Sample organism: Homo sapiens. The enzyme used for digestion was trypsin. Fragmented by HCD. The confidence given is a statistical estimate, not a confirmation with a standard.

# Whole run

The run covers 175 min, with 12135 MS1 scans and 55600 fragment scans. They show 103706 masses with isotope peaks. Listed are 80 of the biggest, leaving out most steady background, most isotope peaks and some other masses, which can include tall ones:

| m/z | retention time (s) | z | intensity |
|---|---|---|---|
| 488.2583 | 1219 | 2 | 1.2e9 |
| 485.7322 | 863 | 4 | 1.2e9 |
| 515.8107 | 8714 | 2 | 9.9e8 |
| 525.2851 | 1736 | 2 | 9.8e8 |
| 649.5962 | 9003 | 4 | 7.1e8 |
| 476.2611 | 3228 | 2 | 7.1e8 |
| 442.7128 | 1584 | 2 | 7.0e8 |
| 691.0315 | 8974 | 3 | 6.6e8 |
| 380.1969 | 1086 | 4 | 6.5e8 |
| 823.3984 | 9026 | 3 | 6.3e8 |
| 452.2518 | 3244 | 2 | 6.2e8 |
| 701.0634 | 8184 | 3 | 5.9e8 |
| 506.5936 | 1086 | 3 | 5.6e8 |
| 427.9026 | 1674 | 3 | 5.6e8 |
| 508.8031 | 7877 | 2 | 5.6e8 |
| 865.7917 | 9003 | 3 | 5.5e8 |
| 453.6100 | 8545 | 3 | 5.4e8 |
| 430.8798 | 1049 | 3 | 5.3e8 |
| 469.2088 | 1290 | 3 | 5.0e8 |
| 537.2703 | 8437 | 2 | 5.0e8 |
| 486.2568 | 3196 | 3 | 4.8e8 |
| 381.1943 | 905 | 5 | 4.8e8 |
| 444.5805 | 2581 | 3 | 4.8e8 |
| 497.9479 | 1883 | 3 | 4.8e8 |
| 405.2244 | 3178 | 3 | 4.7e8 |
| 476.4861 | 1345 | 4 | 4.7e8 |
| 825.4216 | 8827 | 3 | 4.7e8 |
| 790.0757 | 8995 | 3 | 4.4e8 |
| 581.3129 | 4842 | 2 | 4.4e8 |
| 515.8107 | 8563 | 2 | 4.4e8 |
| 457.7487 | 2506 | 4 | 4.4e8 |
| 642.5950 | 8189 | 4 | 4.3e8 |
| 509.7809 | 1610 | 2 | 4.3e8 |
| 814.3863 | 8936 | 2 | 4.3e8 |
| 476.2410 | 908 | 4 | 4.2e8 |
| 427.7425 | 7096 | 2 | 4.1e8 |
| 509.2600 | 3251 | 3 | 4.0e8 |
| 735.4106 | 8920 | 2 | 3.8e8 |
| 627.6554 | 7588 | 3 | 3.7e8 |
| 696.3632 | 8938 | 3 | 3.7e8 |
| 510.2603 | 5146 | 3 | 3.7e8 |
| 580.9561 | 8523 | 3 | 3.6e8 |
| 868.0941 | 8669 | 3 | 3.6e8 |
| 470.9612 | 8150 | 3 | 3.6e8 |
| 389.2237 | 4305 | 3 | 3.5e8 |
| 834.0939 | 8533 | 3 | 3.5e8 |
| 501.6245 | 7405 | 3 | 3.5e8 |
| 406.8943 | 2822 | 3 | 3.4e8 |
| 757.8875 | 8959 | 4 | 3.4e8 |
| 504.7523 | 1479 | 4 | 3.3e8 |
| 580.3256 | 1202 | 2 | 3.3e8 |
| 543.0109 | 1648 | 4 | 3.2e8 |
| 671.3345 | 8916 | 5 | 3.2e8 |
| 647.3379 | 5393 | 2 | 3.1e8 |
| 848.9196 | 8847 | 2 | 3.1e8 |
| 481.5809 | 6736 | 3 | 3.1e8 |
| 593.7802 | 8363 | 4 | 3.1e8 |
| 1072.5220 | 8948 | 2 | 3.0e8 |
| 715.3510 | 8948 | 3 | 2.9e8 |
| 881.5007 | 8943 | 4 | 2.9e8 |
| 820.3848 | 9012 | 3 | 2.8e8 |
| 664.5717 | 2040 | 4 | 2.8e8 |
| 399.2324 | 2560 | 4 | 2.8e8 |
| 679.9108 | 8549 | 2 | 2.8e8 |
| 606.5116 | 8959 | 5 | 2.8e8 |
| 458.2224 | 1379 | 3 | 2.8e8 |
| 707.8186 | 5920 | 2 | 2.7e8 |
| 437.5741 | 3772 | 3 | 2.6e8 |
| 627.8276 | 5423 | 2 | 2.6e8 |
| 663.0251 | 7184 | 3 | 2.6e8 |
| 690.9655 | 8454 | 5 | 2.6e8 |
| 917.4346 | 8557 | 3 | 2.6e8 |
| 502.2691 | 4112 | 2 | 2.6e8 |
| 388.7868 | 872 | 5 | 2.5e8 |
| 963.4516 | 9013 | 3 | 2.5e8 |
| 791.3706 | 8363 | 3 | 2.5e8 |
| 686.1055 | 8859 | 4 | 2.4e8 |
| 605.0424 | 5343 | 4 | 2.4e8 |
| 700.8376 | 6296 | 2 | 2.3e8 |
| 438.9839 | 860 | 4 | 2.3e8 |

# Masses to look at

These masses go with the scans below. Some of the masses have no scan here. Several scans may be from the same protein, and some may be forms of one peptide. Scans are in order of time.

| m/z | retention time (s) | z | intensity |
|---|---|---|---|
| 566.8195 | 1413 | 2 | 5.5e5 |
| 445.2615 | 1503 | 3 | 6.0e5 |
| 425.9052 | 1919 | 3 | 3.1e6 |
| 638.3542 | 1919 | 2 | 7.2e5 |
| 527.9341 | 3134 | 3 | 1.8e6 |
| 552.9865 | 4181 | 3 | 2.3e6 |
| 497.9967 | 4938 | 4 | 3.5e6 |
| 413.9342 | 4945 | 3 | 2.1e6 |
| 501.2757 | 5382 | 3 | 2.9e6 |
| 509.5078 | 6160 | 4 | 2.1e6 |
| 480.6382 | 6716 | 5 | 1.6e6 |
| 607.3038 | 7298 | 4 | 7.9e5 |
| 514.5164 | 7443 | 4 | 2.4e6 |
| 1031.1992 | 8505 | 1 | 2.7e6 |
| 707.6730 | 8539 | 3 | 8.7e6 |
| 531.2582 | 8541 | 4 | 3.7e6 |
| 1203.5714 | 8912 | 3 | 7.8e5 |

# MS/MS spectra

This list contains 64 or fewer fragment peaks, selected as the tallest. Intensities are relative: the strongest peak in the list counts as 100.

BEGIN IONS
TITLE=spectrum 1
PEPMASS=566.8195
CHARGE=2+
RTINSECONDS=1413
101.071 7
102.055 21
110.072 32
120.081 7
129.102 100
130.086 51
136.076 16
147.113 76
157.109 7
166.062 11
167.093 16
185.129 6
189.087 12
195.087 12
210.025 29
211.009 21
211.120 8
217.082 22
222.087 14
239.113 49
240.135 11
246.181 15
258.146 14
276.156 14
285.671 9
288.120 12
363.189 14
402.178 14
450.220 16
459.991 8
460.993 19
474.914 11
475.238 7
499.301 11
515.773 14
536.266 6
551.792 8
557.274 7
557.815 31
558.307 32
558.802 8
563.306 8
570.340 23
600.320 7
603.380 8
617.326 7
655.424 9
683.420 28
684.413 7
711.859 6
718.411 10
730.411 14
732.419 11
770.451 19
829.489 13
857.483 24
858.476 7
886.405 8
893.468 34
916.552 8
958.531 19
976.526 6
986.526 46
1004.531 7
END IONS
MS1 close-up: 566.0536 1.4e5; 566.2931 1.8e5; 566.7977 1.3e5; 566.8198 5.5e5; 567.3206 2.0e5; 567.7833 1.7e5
What it could be:
1. RTLQALSSEK	99%
Source protein: Serine/threonine-protein kinase DCLK2 (DCLK2, Q8N568)
Interpreted peaks:
- y1-H2O, 129.10
- y1, 147.11
- y1-NH3, 130.09
- b9, 986.53
- parent-NH3 2+, 558.31
- parent-H2O 2+, 557.82
- b6, 683.42
- b8, 857.48
- b5, 570.34
- imm(E), 102.06
- a9, 958.53
- b7, 770.45
- y4, 450.22
- y3, 363.19
- y2, 276.16
- y2-H2O, 258.15
- a8, 829.49
- b4, 499.30
- b5 2+, 285.67
- a6, 655.42
- y5, 563.31
- imm(Q), 101.07
- y9, 976.53

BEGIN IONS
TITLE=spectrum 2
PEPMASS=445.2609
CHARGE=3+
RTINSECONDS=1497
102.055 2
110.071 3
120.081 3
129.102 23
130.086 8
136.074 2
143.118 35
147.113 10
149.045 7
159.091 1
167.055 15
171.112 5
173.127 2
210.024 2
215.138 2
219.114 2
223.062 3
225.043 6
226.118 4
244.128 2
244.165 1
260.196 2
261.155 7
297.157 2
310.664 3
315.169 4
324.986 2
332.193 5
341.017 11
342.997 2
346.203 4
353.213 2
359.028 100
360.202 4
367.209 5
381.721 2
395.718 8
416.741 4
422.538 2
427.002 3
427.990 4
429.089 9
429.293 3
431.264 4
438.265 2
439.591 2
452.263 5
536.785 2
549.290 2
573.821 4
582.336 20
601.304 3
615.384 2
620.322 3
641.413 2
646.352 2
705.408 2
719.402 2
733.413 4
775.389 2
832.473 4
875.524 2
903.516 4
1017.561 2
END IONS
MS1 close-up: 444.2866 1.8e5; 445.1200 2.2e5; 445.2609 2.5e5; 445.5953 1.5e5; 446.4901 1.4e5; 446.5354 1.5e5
What it could be:
1. GLSARPHAIVANK	99%
Source protein: Mitochondrial ribosome-associated GTPase 2 (MTG2, Q9H4K7)
Interpreted peaks:
- a2, 143.12
- y1-H2O, 129.10
- b6, 582.34
- y1, 147.11
- y1-NH3, 130.09
- b8 2+, 395.72
- y2, 261.16
- b2, 171.11
- y3, 332.19
- b9 2+, 452.26
- b7 2+, 360.20
- y11-NH3 2+, 573.82
- b9, 903.52
- y8-NH3, 832.47
- y4, 431.26
- y3-NH3, 315.17
- y8-NH3 2+, 416.74
- imm(H), 110.07
- y2-NH3, 244.13
- y6, 615.38
- a9, 875.52
- parent-NH3 3+, 439.59
- b7, 719.40

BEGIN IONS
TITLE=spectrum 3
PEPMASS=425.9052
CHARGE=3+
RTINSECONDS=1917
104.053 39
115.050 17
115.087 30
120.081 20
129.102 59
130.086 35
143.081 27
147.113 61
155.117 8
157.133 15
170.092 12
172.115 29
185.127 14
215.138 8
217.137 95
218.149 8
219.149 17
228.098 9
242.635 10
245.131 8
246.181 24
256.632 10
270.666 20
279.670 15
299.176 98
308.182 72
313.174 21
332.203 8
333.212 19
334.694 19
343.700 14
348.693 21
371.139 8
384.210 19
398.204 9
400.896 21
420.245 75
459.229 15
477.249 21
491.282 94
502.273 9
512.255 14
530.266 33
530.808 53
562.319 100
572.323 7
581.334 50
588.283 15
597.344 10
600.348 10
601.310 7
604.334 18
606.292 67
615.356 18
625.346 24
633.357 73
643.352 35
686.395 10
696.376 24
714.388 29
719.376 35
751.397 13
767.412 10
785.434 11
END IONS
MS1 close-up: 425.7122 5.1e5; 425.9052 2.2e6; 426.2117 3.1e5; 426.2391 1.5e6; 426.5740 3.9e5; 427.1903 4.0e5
What it could be:
1. GGTSRALAAASSVK	99%
Source protein: Serine/threonine-protein kinase DCLK2 (DCLK2, Q8N568)
Interpreted peaks:
- y6, 562.32
- y5, 491.28
- y4, 420.25
- y7, 633.36
- y1, 147.11
- y1-H2O, 129.10
- y11 2+, 530.81
- y12 2+, 581.33
- y1-NH3, 130.09
- b7, 643.35
- b6, 530.27
- internal AA-CO, 115.09
- b8, 714.39
- internal AA, 143.08
- b7-H2O, 625.35
- b8-H2O, 696.38
- y2, 246.18
- b7-H2O 2+, 313.17
- b8-H2O 2+, 348.69
- y3, 333.21
- b9-H2O 2+, 384.21
- a7, 615.36
- b2, 115.05
- b5, 459.23
- internal AL-CO, 157.13
- internal AL, 185.13
- b6-H2O, 512.26
- b9-H2O, 767.41
- a8, 686.40
- b6-H2O 2+, 256.63
- a6, 502.27
- y12-H2O 2+, 572.32

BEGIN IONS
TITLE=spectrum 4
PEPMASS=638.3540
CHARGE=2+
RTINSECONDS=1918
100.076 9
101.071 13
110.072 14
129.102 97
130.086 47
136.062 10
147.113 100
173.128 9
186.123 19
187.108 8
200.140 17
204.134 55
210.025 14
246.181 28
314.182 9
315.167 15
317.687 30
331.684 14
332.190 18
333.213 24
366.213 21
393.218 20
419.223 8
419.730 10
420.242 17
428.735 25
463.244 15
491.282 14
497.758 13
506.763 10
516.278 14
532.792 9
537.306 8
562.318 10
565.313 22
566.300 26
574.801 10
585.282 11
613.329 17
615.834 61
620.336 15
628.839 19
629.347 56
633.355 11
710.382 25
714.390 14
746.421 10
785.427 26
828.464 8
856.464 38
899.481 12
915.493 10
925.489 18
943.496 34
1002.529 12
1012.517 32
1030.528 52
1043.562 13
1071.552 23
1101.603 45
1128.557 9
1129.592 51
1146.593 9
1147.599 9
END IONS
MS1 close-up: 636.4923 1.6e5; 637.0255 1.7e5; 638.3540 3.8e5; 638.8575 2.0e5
The same neutral mass as scan 3, at another charge and at about the same time. Recurring here: that scan's b8, y1, y2, y3, y4, y5, y6 and y7.
What it could be:
1. GGTSRALAAASSVK	99%
Source protein: Serine/threonine-protein kinase DCLK2 (DCLK2, Q8N568)
Interpreted peaks:
- y1, 147.11
- y1-H2O, 129.10
- parent-H2O 2+, 629.35
- b12, 1030.53
- b13, 1129.59
- y1-NH3, 130.09
- a13, 1101.60
- b10, 856.46
- b11, 943.50
- b12-H2O, 1012.52
- y2, 246.18
- b9, 785.43
- b10 2+, 428.74
- y3, 333.21
- b9 2+, 393.22
- b11-H2O, 925.49
- y4, 420.24
- b11-H2O 2+, 463.24
- b8, 714.39
- y5, 491.28
- a12, 1002.53
- y7, 633.36
- b10-H2O 2+, 419.73
- y6, 562.32
- b12-H2O 2+, 506.76
- internal SV, 187.11
- a10, 828.46

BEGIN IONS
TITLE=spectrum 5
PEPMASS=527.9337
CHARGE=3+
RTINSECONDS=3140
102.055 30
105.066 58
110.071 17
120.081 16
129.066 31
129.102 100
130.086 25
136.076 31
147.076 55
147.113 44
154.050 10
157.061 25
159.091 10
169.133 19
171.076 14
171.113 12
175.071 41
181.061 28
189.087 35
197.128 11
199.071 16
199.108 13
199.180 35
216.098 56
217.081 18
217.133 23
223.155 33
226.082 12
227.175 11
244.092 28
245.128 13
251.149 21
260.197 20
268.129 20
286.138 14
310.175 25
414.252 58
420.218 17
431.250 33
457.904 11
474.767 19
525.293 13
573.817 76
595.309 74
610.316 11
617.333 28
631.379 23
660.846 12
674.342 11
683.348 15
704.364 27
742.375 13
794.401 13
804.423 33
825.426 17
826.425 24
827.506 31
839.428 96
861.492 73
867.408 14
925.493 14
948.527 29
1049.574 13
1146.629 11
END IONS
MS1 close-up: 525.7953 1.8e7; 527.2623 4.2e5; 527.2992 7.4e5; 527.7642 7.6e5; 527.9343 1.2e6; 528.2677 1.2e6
What it could be:
1. SSSSSPTSPGSFRGLK	99%
Source protein: Serine/threonine-protein kinase DCLK2 (DCLK2, Q8N568)
Interpreted peaks:
- y1-H2O, 129.10
- y11 2+, 573.82
- y8, 861.49
- a2, 147.08
- y1, 147.11
- b2, 175.07
- y8 2+, 431.25
- y9, 948.53
- b3-H2O, 244.09
- y12 2+, 617.33
- y14 2+, 704.36
- b2-H2O, 157.06
- y1-NH3, 130.09
- internal SPT-H2O, 268.13
- y2, 260.20
- y9 2+, 474.77
- imm(F), 120.08
- internal SPT, 286.14
- y10 2+, 525.29
- y10, 1049.57
- y13 2+, 660.85
- y11, 1146.63

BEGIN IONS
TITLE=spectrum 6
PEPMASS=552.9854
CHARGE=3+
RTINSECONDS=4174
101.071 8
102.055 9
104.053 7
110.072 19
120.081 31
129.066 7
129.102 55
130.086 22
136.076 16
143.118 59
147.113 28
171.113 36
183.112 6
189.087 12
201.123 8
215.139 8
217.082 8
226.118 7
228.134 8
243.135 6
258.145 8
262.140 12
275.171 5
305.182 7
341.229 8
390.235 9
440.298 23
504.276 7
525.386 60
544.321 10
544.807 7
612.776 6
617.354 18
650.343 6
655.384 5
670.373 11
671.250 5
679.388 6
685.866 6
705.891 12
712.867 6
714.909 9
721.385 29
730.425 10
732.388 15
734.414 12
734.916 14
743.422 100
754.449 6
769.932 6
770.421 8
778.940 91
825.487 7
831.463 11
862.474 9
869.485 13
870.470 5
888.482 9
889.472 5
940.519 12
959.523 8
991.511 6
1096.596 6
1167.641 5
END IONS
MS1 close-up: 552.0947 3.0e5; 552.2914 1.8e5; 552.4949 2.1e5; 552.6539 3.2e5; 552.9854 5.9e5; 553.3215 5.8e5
What it could be:
1. VAGASRIIGVDINKDK with an M+1 precursor	99%
Source protein: Alcohol dehydrogenase class-3 (ADH5, P11766)
Interpreted peaks:
- y14 2+, 743.42
- y15 2+, 778.94
- a2, 143.12
- y1-H2O, 129.10
- b2, 171.11
- y1, 147.11
- internal RIIG, 440.30
- y1-NH3, 130.09
- y5, 617.35
- y6, 732.39
- y14-NH3 2+, 734.92
- y2, 262.14
- y14-H2O 2+, 734.41
- y7, 831.46
- y13 2+, 714.91
- y8, 888.48
- y3, 390.24
- y15-NH3 2+, 770.42
- internal AG-CO, 101.07
- b3, 228.13
- y4, 504.28
- internal AG, 129.07
- b9, 825.49
- y12 2+, 679.39
- y15-H2O 2+, 769.93
- b7, 655.38
- y8-H2O, 870.47

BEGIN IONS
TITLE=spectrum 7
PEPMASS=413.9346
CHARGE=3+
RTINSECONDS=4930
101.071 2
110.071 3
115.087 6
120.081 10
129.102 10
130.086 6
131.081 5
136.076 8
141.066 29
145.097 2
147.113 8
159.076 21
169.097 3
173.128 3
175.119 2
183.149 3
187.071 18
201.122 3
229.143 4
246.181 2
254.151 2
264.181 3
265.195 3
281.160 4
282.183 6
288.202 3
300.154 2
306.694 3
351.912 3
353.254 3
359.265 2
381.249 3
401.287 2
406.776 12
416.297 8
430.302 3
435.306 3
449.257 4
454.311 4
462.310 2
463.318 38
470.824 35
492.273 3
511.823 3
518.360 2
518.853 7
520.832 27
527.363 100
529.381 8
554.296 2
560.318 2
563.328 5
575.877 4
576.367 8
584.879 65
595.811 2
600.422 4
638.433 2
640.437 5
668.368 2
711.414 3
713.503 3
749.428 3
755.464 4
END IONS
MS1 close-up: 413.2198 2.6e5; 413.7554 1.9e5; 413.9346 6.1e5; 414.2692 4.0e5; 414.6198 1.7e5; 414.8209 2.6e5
What it could be:
1. ADLARLAIIRK	99%
Source protein: 28 kDa heat- and acid-stable phosphoprotein (PDAP1, Q13442)
Interpreted peaks:
- y9 2+, 527.36
- y10 2+, 584.88
- y8 2+, 470.82
- a2, 159.08
- b2, 187.07
- y1-H2O, 129.10
- y4, 529.38
- y10-NH3 2+, 576.37
- y3, 416.30
- y1, 147.11
- y9-NH3 2+, 518.85
- y1-NH3, 130.09
- y10-H2O 2+, 575.88
- y5, 600.42
- internal LARL, 454.31
- y6, 713.50
- b7, 711.41
- y9 3+, 351.91
- y7 2+, 435.31
- y4 2+, 265.20
- y8-NH3 2+, 462.31
- b3, 300.15

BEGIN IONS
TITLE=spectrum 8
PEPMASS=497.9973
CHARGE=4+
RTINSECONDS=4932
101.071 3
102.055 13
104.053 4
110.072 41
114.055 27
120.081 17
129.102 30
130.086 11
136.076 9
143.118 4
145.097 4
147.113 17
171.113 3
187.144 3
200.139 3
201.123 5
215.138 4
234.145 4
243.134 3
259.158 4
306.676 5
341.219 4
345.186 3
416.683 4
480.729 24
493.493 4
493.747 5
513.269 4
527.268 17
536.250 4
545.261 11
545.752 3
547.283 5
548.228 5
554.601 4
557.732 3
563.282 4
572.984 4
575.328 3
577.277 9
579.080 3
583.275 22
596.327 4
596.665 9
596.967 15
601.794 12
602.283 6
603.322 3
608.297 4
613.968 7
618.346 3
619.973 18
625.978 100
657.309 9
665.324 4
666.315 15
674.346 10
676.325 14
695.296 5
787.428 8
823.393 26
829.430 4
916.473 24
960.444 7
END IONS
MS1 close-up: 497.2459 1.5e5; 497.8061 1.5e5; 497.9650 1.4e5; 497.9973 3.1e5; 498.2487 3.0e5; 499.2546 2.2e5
What it could be:
1. (ac)-ASTRSIELEHFEERDK	99%
Source protein: Serine/threonine-protein kinase DCLK2 (DCLK2, Q8N568)
Interpreted peaks:
- y15 3+, 625.98
- imm(H), 110.07
- y1-H2O, 129.10
- b1, 114.06
- y6, 823.39
- y7 2+, 480.73
- imm(F), 120.08
- y1, 147.11
- y10 2+, 666.32
- y14 3+, 596.97
- y5, 676.33
- imm(E), 102.06
- y9 2+, 601.79
- y1-NH3, 130.09
- y10-H2O 2+, 657.31
- y7, 960.44
- internal SI, 201.12
- y4, 547.28
- parent-H2O 4+ isotope, 493.75
- internal IE-CO, 215.14
- y13 3+, 563.28
- y8-H2O 2+, 536.25
- parent-H2O 4+, 493.49
- internal IE, 243.13
- internal STR, 345.19

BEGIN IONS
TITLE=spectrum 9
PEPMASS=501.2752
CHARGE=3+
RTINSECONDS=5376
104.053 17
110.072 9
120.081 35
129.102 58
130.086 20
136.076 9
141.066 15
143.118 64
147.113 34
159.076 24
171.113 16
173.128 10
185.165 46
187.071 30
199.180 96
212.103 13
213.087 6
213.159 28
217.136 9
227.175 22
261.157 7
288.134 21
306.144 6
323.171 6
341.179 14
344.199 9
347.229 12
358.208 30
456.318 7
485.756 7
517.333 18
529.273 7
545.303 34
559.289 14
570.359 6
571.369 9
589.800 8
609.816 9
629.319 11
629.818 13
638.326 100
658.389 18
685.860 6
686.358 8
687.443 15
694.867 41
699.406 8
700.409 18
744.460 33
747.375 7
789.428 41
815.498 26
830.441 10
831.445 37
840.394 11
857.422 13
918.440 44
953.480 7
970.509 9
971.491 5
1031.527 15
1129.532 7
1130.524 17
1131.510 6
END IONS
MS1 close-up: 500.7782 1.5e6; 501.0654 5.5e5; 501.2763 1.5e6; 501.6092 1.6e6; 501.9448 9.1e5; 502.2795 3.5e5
What it could be:
1. ILGTFLGRDGNPNK	99%
Source protein: Ankyrin repeat and IBR domain-containing protein 1 (ANKIB1, Q9P2G1)
Interpreted peaks:
- y12 2+, 638.33
- a2, 199.18
- y1-H2O, 129.10
- y13 2+, 694.87
- imm(F), 120.08
- y1, 147.11
- y3, 358.21
- b2, 227.18
- internal GTF-H2O, 288.13
- y1-NH3, 130.09
- y3-NH3, 341.18
- y10 2+, 559.29
- y12-NH3 2+, 629.82
- y8, 857.42
- y8-NH3, 840.39
- y12-H2O 2+, 629.32
- y11 2+, 609.82
- y9, 970.51
- y13-NH3 2+, 686.36
- y9-NH3, 953.48
- y5, 529.27
- y9 2+, 485.76
- y2, 261.16
- internal GTF, 306.14
- y13-H2O 2+, 685.86
Probably co-isolated: GIMENPIVK [z=2] - b2 171.11, y4 456.32, y5 570.36, y6 699.41, y7 830.44

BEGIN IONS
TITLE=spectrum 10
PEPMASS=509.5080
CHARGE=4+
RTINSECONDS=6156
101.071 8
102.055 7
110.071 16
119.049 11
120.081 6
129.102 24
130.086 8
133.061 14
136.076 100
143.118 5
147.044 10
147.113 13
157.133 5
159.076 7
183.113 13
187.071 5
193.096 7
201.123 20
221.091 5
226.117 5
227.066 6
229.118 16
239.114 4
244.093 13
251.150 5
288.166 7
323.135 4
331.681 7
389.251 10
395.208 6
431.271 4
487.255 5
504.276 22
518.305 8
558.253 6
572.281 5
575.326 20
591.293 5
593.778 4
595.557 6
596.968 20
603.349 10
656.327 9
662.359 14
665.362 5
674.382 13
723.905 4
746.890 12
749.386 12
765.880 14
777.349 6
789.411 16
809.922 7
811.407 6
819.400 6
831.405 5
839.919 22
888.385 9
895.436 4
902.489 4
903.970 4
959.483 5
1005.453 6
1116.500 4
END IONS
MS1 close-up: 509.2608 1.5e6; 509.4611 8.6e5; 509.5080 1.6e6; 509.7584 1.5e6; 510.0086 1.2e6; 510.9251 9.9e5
What it could be:
1. LDQGEYERAAIDAVDNKK	99%
Source protein: Ankyrin repeat and IBR domain-containing protein 1 (ANKIB1, Q9P2G1)
Interpreted peaks:
- imm(Y), 136.08
- y1-H2O, 129.10
- y15 2+, 839.92
- y4, 504.28
- a2, 201.12
- b2, 229.12
- y7, 789.41
- y6, 674.38
- y1, 147.11
- internal DQ, 244.09
- y13 2+, 746.89
- y5, 603.35
- y3, 389.25
- y1-NH3, 130.09
- imm(Q), 101.07
- internal GE-CO, 159.08
- imm(E), 102.06
- y14 2+, 811.41
- y7 2+, 395.21
- b10-H2O 2+, 558.25
- y15-NH3 2+, 831.41
- internal GE, 187.07
- y12 2+, 665.36
- y4-NH3, 487.26
- b10-NH3, 1116.50
- y16-NH3 2+, 895.44
- y8, 902.49
Probably co-isolated: YGYTHLSTGDLLRSEVSSGSARGK [z=5] - b2 221.09, y4 431.27, y5 518.31, y6 575.33, y7 662.36, y8 749.39

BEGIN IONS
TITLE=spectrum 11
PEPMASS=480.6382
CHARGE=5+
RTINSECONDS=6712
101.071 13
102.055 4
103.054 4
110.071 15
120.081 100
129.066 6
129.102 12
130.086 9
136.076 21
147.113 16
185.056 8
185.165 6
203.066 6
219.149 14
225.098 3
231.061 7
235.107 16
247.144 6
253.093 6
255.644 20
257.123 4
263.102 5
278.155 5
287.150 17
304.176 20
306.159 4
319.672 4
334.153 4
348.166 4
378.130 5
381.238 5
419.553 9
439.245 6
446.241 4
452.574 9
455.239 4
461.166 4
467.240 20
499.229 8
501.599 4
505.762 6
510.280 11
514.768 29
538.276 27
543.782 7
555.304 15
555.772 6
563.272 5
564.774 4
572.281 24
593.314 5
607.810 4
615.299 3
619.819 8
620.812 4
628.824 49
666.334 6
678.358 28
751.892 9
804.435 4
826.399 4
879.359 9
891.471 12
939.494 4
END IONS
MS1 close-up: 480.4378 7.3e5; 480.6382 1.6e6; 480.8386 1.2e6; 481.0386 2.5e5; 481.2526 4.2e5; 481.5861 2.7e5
What it could be:
1. FRYAQDDFVLDHSEC(cam)RVLK with an M+1 precursor	99%
Source protein: Serine/threonine-protein kinase DCLK2 (DCLK2, Q8N568)
Interpreted peaks:
- imm(F), 120.08
- y10 2+, 628.82
- y8 2+, 514.77
- y11 2+, 678.36
- b4, 538.28
- y9 2+, 572.28
- imm(Y), 136.08
- b3, 467.24
- b2, 304.18
- b2-NH3, 287.15
- y1, 147.11
- internal YA, 235.11
- imm(H), 110.07
- internal FV-CO, 219.15
- imm(Q), 101.07
- y1-H2O, 129.10
- y7, 891.47
- a4, 510.28
- y12 2+, 751.89
- y11 3+, 452.57
- y1-NH3, 130.09
- y10 3+, 419.55
- b7-NH3, 879.36
- y10-H2O 2+, 619.82
- internal DD, 231.06
- internal FV, 247.14
- internal DD-CO, 203.07
- internal DH, 253.09
- a3, 439.25
- y8-H2O 2+, 505.76
- b5, 666.33
- internal DDF, 378.13
- internal DF, 263.10
- y9-H2O 2+, 563.27
- y6, 804.44
- imm(E), 102.06
- y12 3+, 501.60
- y7 2+, 446.24
- internal HS, 225.10

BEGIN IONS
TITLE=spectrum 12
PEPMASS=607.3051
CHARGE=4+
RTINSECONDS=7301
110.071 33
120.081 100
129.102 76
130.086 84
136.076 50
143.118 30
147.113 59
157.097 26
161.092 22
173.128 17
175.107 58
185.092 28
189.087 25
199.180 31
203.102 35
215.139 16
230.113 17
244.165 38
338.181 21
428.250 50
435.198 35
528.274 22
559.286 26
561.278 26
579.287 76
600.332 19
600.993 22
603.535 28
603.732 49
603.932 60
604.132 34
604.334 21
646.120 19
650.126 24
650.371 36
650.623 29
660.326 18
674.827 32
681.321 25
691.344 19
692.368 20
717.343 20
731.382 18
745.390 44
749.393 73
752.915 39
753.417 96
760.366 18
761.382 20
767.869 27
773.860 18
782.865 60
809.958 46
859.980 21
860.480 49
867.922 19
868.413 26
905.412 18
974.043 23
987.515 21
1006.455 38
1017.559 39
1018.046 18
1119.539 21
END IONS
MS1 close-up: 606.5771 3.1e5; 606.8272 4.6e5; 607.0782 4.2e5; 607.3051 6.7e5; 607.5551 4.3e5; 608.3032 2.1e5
What it could be:
1. HSLPSGLGLSETQITSHGFDNTK	99%
Source protein: Arfaptin-1 (ARFIP1, P53367)
Interpreted peaks:
- imm(F), 120.08
- y1-NH3, 130.09
- b6, 579.29
- y1-H2O, 129.10
- b8, 749.39
- y14 2+, 782.87
- y1, 147.11
- y9, 1006.46
- imm(H), 110.07
- y12 2+, 674.83
- b6-H2O, 561.28
- y6, 681.32
- y10, 1119.54
- b3, 338.18
- b7, 692.37
- y16 2+, 867.92
- b8-H2O, 731.38
- y8, 905.41
- y14-H2O 2+, 773.86
- y4-H2O 2+, 230.11

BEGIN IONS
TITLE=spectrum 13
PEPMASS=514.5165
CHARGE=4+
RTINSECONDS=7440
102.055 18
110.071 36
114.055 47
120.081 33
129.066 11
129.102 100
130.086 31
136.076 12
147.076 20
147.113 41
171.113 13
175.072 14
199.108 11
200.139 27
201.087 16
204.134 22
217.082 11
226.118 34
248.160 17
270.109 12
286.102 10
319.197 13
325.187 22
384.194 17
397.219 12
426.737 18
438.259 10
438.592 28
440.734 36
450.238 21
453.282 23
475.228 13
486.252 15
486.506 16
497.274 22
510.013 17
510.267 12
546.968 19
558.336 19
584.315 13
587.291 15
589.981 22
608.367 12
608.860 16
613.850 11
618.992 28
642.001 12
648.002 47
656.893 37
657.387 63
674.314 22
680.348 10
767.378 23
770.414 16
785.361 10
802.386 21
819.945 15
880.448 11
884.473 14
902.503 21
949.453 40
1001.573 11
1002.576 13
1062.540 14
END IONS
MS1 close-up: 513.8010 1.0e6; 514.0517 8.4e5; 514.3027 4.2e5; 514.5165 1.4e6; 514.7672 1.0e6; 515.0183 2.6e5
What it could be:
1. (ac)-ASSEVARHLLFQSHMATK	99%
Source protein: Septin-10 (SEPTIN10, Q9P0V9)
Interpreted peaks:
- y1-H2O, 129.10
- b1, 114.06
- y17 3+, 648.00
- y1, 147.11
- y8, 949.45
- imm(H), 110.07
- imm(F), 120.08
- y1-NH3, 130.09
- y16 3+, 618.99
- y15 3+, 589.98
- y7, 802.39
- y4, 450.24
- internal SS-CO, 147.08
- y14 3+, 546.97
- imm(E), 102.06
- y2, 248.16
- parent-H2O 4+, 510.01
- y17 4+ isotope, 486.51
- y13 2+, 770.41
- b2, 201.09
- y17 4+, 486.25
- y14 2+, 819.95
- y5, 587.29
- y9, 1062.54
- internal SS, 175.07
- y15 2+, 884.47
- y3, 319.20
- internal VA, 171.11
- y8 2+, 475.23
- parent-H2O 4+ isotope, 510.27
- b3-H2O, 270.11
- internal SE, 217.08
- y7-NH3, 785.36

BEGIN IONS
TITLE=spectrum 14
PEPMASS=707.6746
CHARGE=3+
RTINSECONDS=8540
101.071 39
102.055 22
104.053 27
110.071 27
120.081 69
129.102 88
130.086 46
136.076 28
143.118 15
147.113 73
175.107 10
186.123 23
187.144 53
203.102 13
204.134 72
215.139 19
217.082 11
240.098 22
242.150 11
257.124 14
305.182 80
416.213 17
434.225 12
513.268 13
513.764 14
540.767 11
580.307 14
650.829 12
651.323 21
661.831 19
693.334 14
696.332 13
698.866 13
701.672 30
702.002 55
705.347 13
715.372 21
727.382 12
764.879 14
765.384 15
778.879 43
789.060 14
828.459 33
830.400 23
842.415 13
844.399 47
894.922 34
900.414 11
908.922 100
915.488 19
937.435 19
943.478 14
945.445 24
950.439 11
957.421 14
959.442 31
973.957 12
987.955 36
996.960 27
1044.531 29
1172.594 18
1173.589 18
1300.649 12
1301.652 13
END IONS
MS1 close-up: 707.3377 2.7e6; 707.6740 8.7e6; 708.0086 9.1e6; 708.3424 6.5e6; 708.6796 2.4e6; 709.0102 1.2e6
What it could be:
1. REYTTIC(cam)RLESFMETGK	99%
Source protein: Interferon-inducible double-stranded RNA-dependent protein kinase activator A (PRKRA, O75569)
Interpreted peaks:
- b14 2+, 908.92
- y1-H2O, 129.10
- y3, 305.18
- y1, 147.11
- y2, 204.13
- imm(F), 120.08
- parent-NH3 3+, 702.00
- internal TI-CO, 187.14
- b13 2+, 844.40
- y1-NH3, 130.09
- b12 2+, 778.88
- b16 2+, 987.96
- b15 2+, 959.44
- parent-H2O 3+, 701.67
- imm(Y), 136.08
- imm(M), 104.05
- y2-H2O, 186.12
- imm(E), 102.06
- b10 2+, 661.83
- internal TI, 215.14
- y4-H2O, 416.21
- internal TT, 203.10
- b11 2+, 705.35
- y16-H2O 2+, 973.96
- y4, 434.23
- internal ES, 217.08
- b14-NH3 2+, 900.41
- b8 2+, 540.77
- b15-H2O 2+, 950.44
- internal TT-CO, 175.11

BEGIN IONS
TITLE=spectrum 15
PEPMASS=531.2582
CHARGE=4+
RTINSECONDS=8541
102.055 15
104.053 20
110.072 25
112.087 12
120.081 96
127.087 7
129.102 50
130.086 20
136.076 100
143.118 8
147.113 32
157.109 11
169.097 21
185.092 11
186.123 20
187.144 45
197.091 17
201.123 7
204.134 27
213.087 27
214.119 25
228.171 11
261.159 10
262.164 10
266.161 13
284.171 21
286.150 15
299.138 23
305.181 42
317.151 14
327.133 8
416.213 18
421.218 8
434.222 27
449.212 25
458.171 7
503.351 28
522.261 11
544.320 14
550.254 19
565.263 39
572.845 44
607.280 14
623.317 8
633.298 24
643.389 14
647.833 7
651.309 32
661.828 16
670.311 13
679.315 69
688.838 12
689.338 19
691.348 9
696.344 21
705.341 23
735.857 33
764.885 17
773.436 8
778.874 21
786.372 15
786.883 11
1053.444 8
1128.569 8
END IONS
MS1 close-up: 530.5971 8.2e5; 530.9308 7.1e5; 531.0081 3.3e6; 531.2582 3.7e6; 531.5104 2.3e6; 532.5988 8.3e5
What it could be:
1. REYTTIC(cam)RLESFMETGK with an M+1 precursor	99%
Source protein: Interferon-inducible double-stranded RNA-dependent protein kinase activator A (PRKRA, O75569)
Interpreted peaks:
- imm(Y), 136.08
- imm(F), 120.08
- y11 2+, 679.32
- y1-H2O, 129.10
- y3, 305.18
- y5, 565.26
- y12 2+, 735.86
- b5, 651.31
- y1, 147.11
- y2, 204.13
- y4, 434.22
- b3, 449.21
- b5-H2O, 633.30
- b11 2+, 705.34
- b12 2+, 778.87
- b11-H2O 2+, 696.34
- imm(M), 104.05
- y1-NH3, 130.09
- y2-H2O, 186.12
- b4, 550.25
- y4-H2O, 416.21
- b10 2+, 661.83
- y13 2+, 786.37
- b2, 286.15
- imm(E), 102.06
- b5-H2O 2+, 317.15
- y11-H2O 2+, 670.31
- imm(R-NH3), 112.09
- a4, 522.26
- a5, 623.32
- a3, 421.22

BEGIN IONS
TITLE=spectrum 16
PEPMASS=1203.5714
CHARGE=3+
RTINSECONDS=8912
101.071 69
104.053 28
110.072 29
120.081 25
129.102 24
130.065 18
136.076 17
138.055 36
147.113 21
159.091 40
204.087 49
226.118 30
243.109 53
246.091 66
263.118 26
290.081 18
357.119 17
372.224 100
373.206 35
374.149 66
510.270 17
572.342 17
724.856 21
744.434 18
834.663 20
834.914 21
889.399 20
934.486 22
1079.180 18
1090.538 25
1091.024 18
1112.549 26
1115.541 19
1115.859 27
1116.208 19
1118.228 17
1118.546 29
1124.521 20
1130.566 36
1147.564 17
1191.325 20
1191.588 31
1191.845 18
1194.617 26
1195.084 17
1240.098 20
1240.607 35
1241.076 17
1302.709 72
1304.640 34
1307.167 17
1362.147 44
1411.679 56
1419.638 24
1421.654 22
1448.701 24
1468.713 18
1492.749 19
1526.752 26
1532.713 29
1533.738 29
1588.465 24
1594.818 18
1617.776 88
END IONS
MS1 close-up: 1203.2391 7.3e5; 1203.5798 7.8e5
What it could be:
1. MNQPDSIVDEGELC(cam)FGRQNDPFTNVTASLPQK with an M+1 precursor	90%
Source protein: Rab11 family-interacting protein 2 (RAB11FIP2, Q7L804)
Interpreted peaks:
- y3, 372.22
- y29 2+, 1617.78
- y12, 1302.71
- imm(Q), 101.07
- b2, 246.09
- b3, 374.15
- y25 2+, 1411.68
- y24 2+, 1362.15
- y22 2+ isotope, 1240.61
- internal TASL, 373.21
- y23 2+, 1304.64
- imm(M), 104.05
- imm(F), 120.08
- y19 2+, 1090.54
- y1-H2O, 129.10
- y1, 147.11
- y22 2+, 1240.10
- y7, 744.43
- y5, 572.34
- b3-NH3, 357.12

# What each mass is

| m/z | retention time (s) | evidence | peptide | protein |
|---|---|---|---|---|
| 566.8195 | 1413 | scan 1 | RTLQALSSEK | DCLK2 |
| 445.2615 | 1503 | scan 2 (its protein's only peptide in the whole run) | GLSARPHAIVANK | MTG2 (rests on one peptide) |
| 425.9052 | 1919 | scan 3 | GGTSRALAAASSVK | DCLK2 |
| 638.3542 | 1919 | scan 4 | GGTSRALAAASSVK | DCLK2 |
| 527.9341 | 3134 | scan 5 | SSSSSPTSPGSFRGLK | DCLK2 |
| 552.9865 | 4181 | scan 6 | VAGASRIIGVDINKDK with an M+1 precursor | ADH5 |
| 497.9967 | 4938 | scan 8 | (ac)-ASTRSIELEHFEERDK | DCLK2 |
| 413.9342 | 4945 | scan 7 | ADLARLAIIRK | PDAP1 |
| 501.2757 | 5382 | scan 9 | ILGTFLGRDGNPNK | ANKIB1 |
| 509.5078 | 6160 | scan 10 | LDQGEYERAAIDAVDNKK | ANKIB1 |
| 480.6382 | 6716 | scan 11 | FRYAQDDFVLDHSEC(cam)RVLK with an M+1 precursor | DCLK2 |
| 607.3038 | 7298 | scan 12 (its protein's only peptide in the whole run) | HSLPSGLGLSETQITSHGFDNTK | ARFIP1 (rests on one peptide) |
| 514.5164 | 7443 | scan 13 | (ac)-ASSEVARHLLFQSHMATK | SEPTIN10 |
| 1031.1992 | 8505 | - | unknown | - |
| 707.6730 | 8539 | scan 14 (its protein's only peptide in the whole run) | REYTTIC(cam)RLESFMETGK | PRKRA (rests on one peptide) |
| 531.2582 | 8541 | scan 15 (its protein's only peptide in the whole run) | REYTTIC(cam)RLESFMETGK with an M+1 precursor | PRKRA (rests on one peptide) |
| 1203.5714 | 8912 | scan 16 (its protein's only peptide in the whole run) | MNQPDSIVDEGELC(cam)FGRQNDPFTNVTASLPQK with an M+1 precursor | RAB11FIP2 (rests on one peptide) |

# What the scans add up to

- Scans 1, 3, 4, 5, 8 and 11: 5 peptides of Serine/threonine-protein kinase DCLK2 (DCLK2, Q8N568). These scans cover residues 2-17, 60-69, 171-184, 274-292 and 337-352 of its 766 residues.
- Scans 9 and 10: 2 peptides of Ankyrin repeat and IBR domain-containing protein 1 (ANKIB1, Q9P2G1). These scans cover residues 61-74 and 128-145 of its 1089 residues.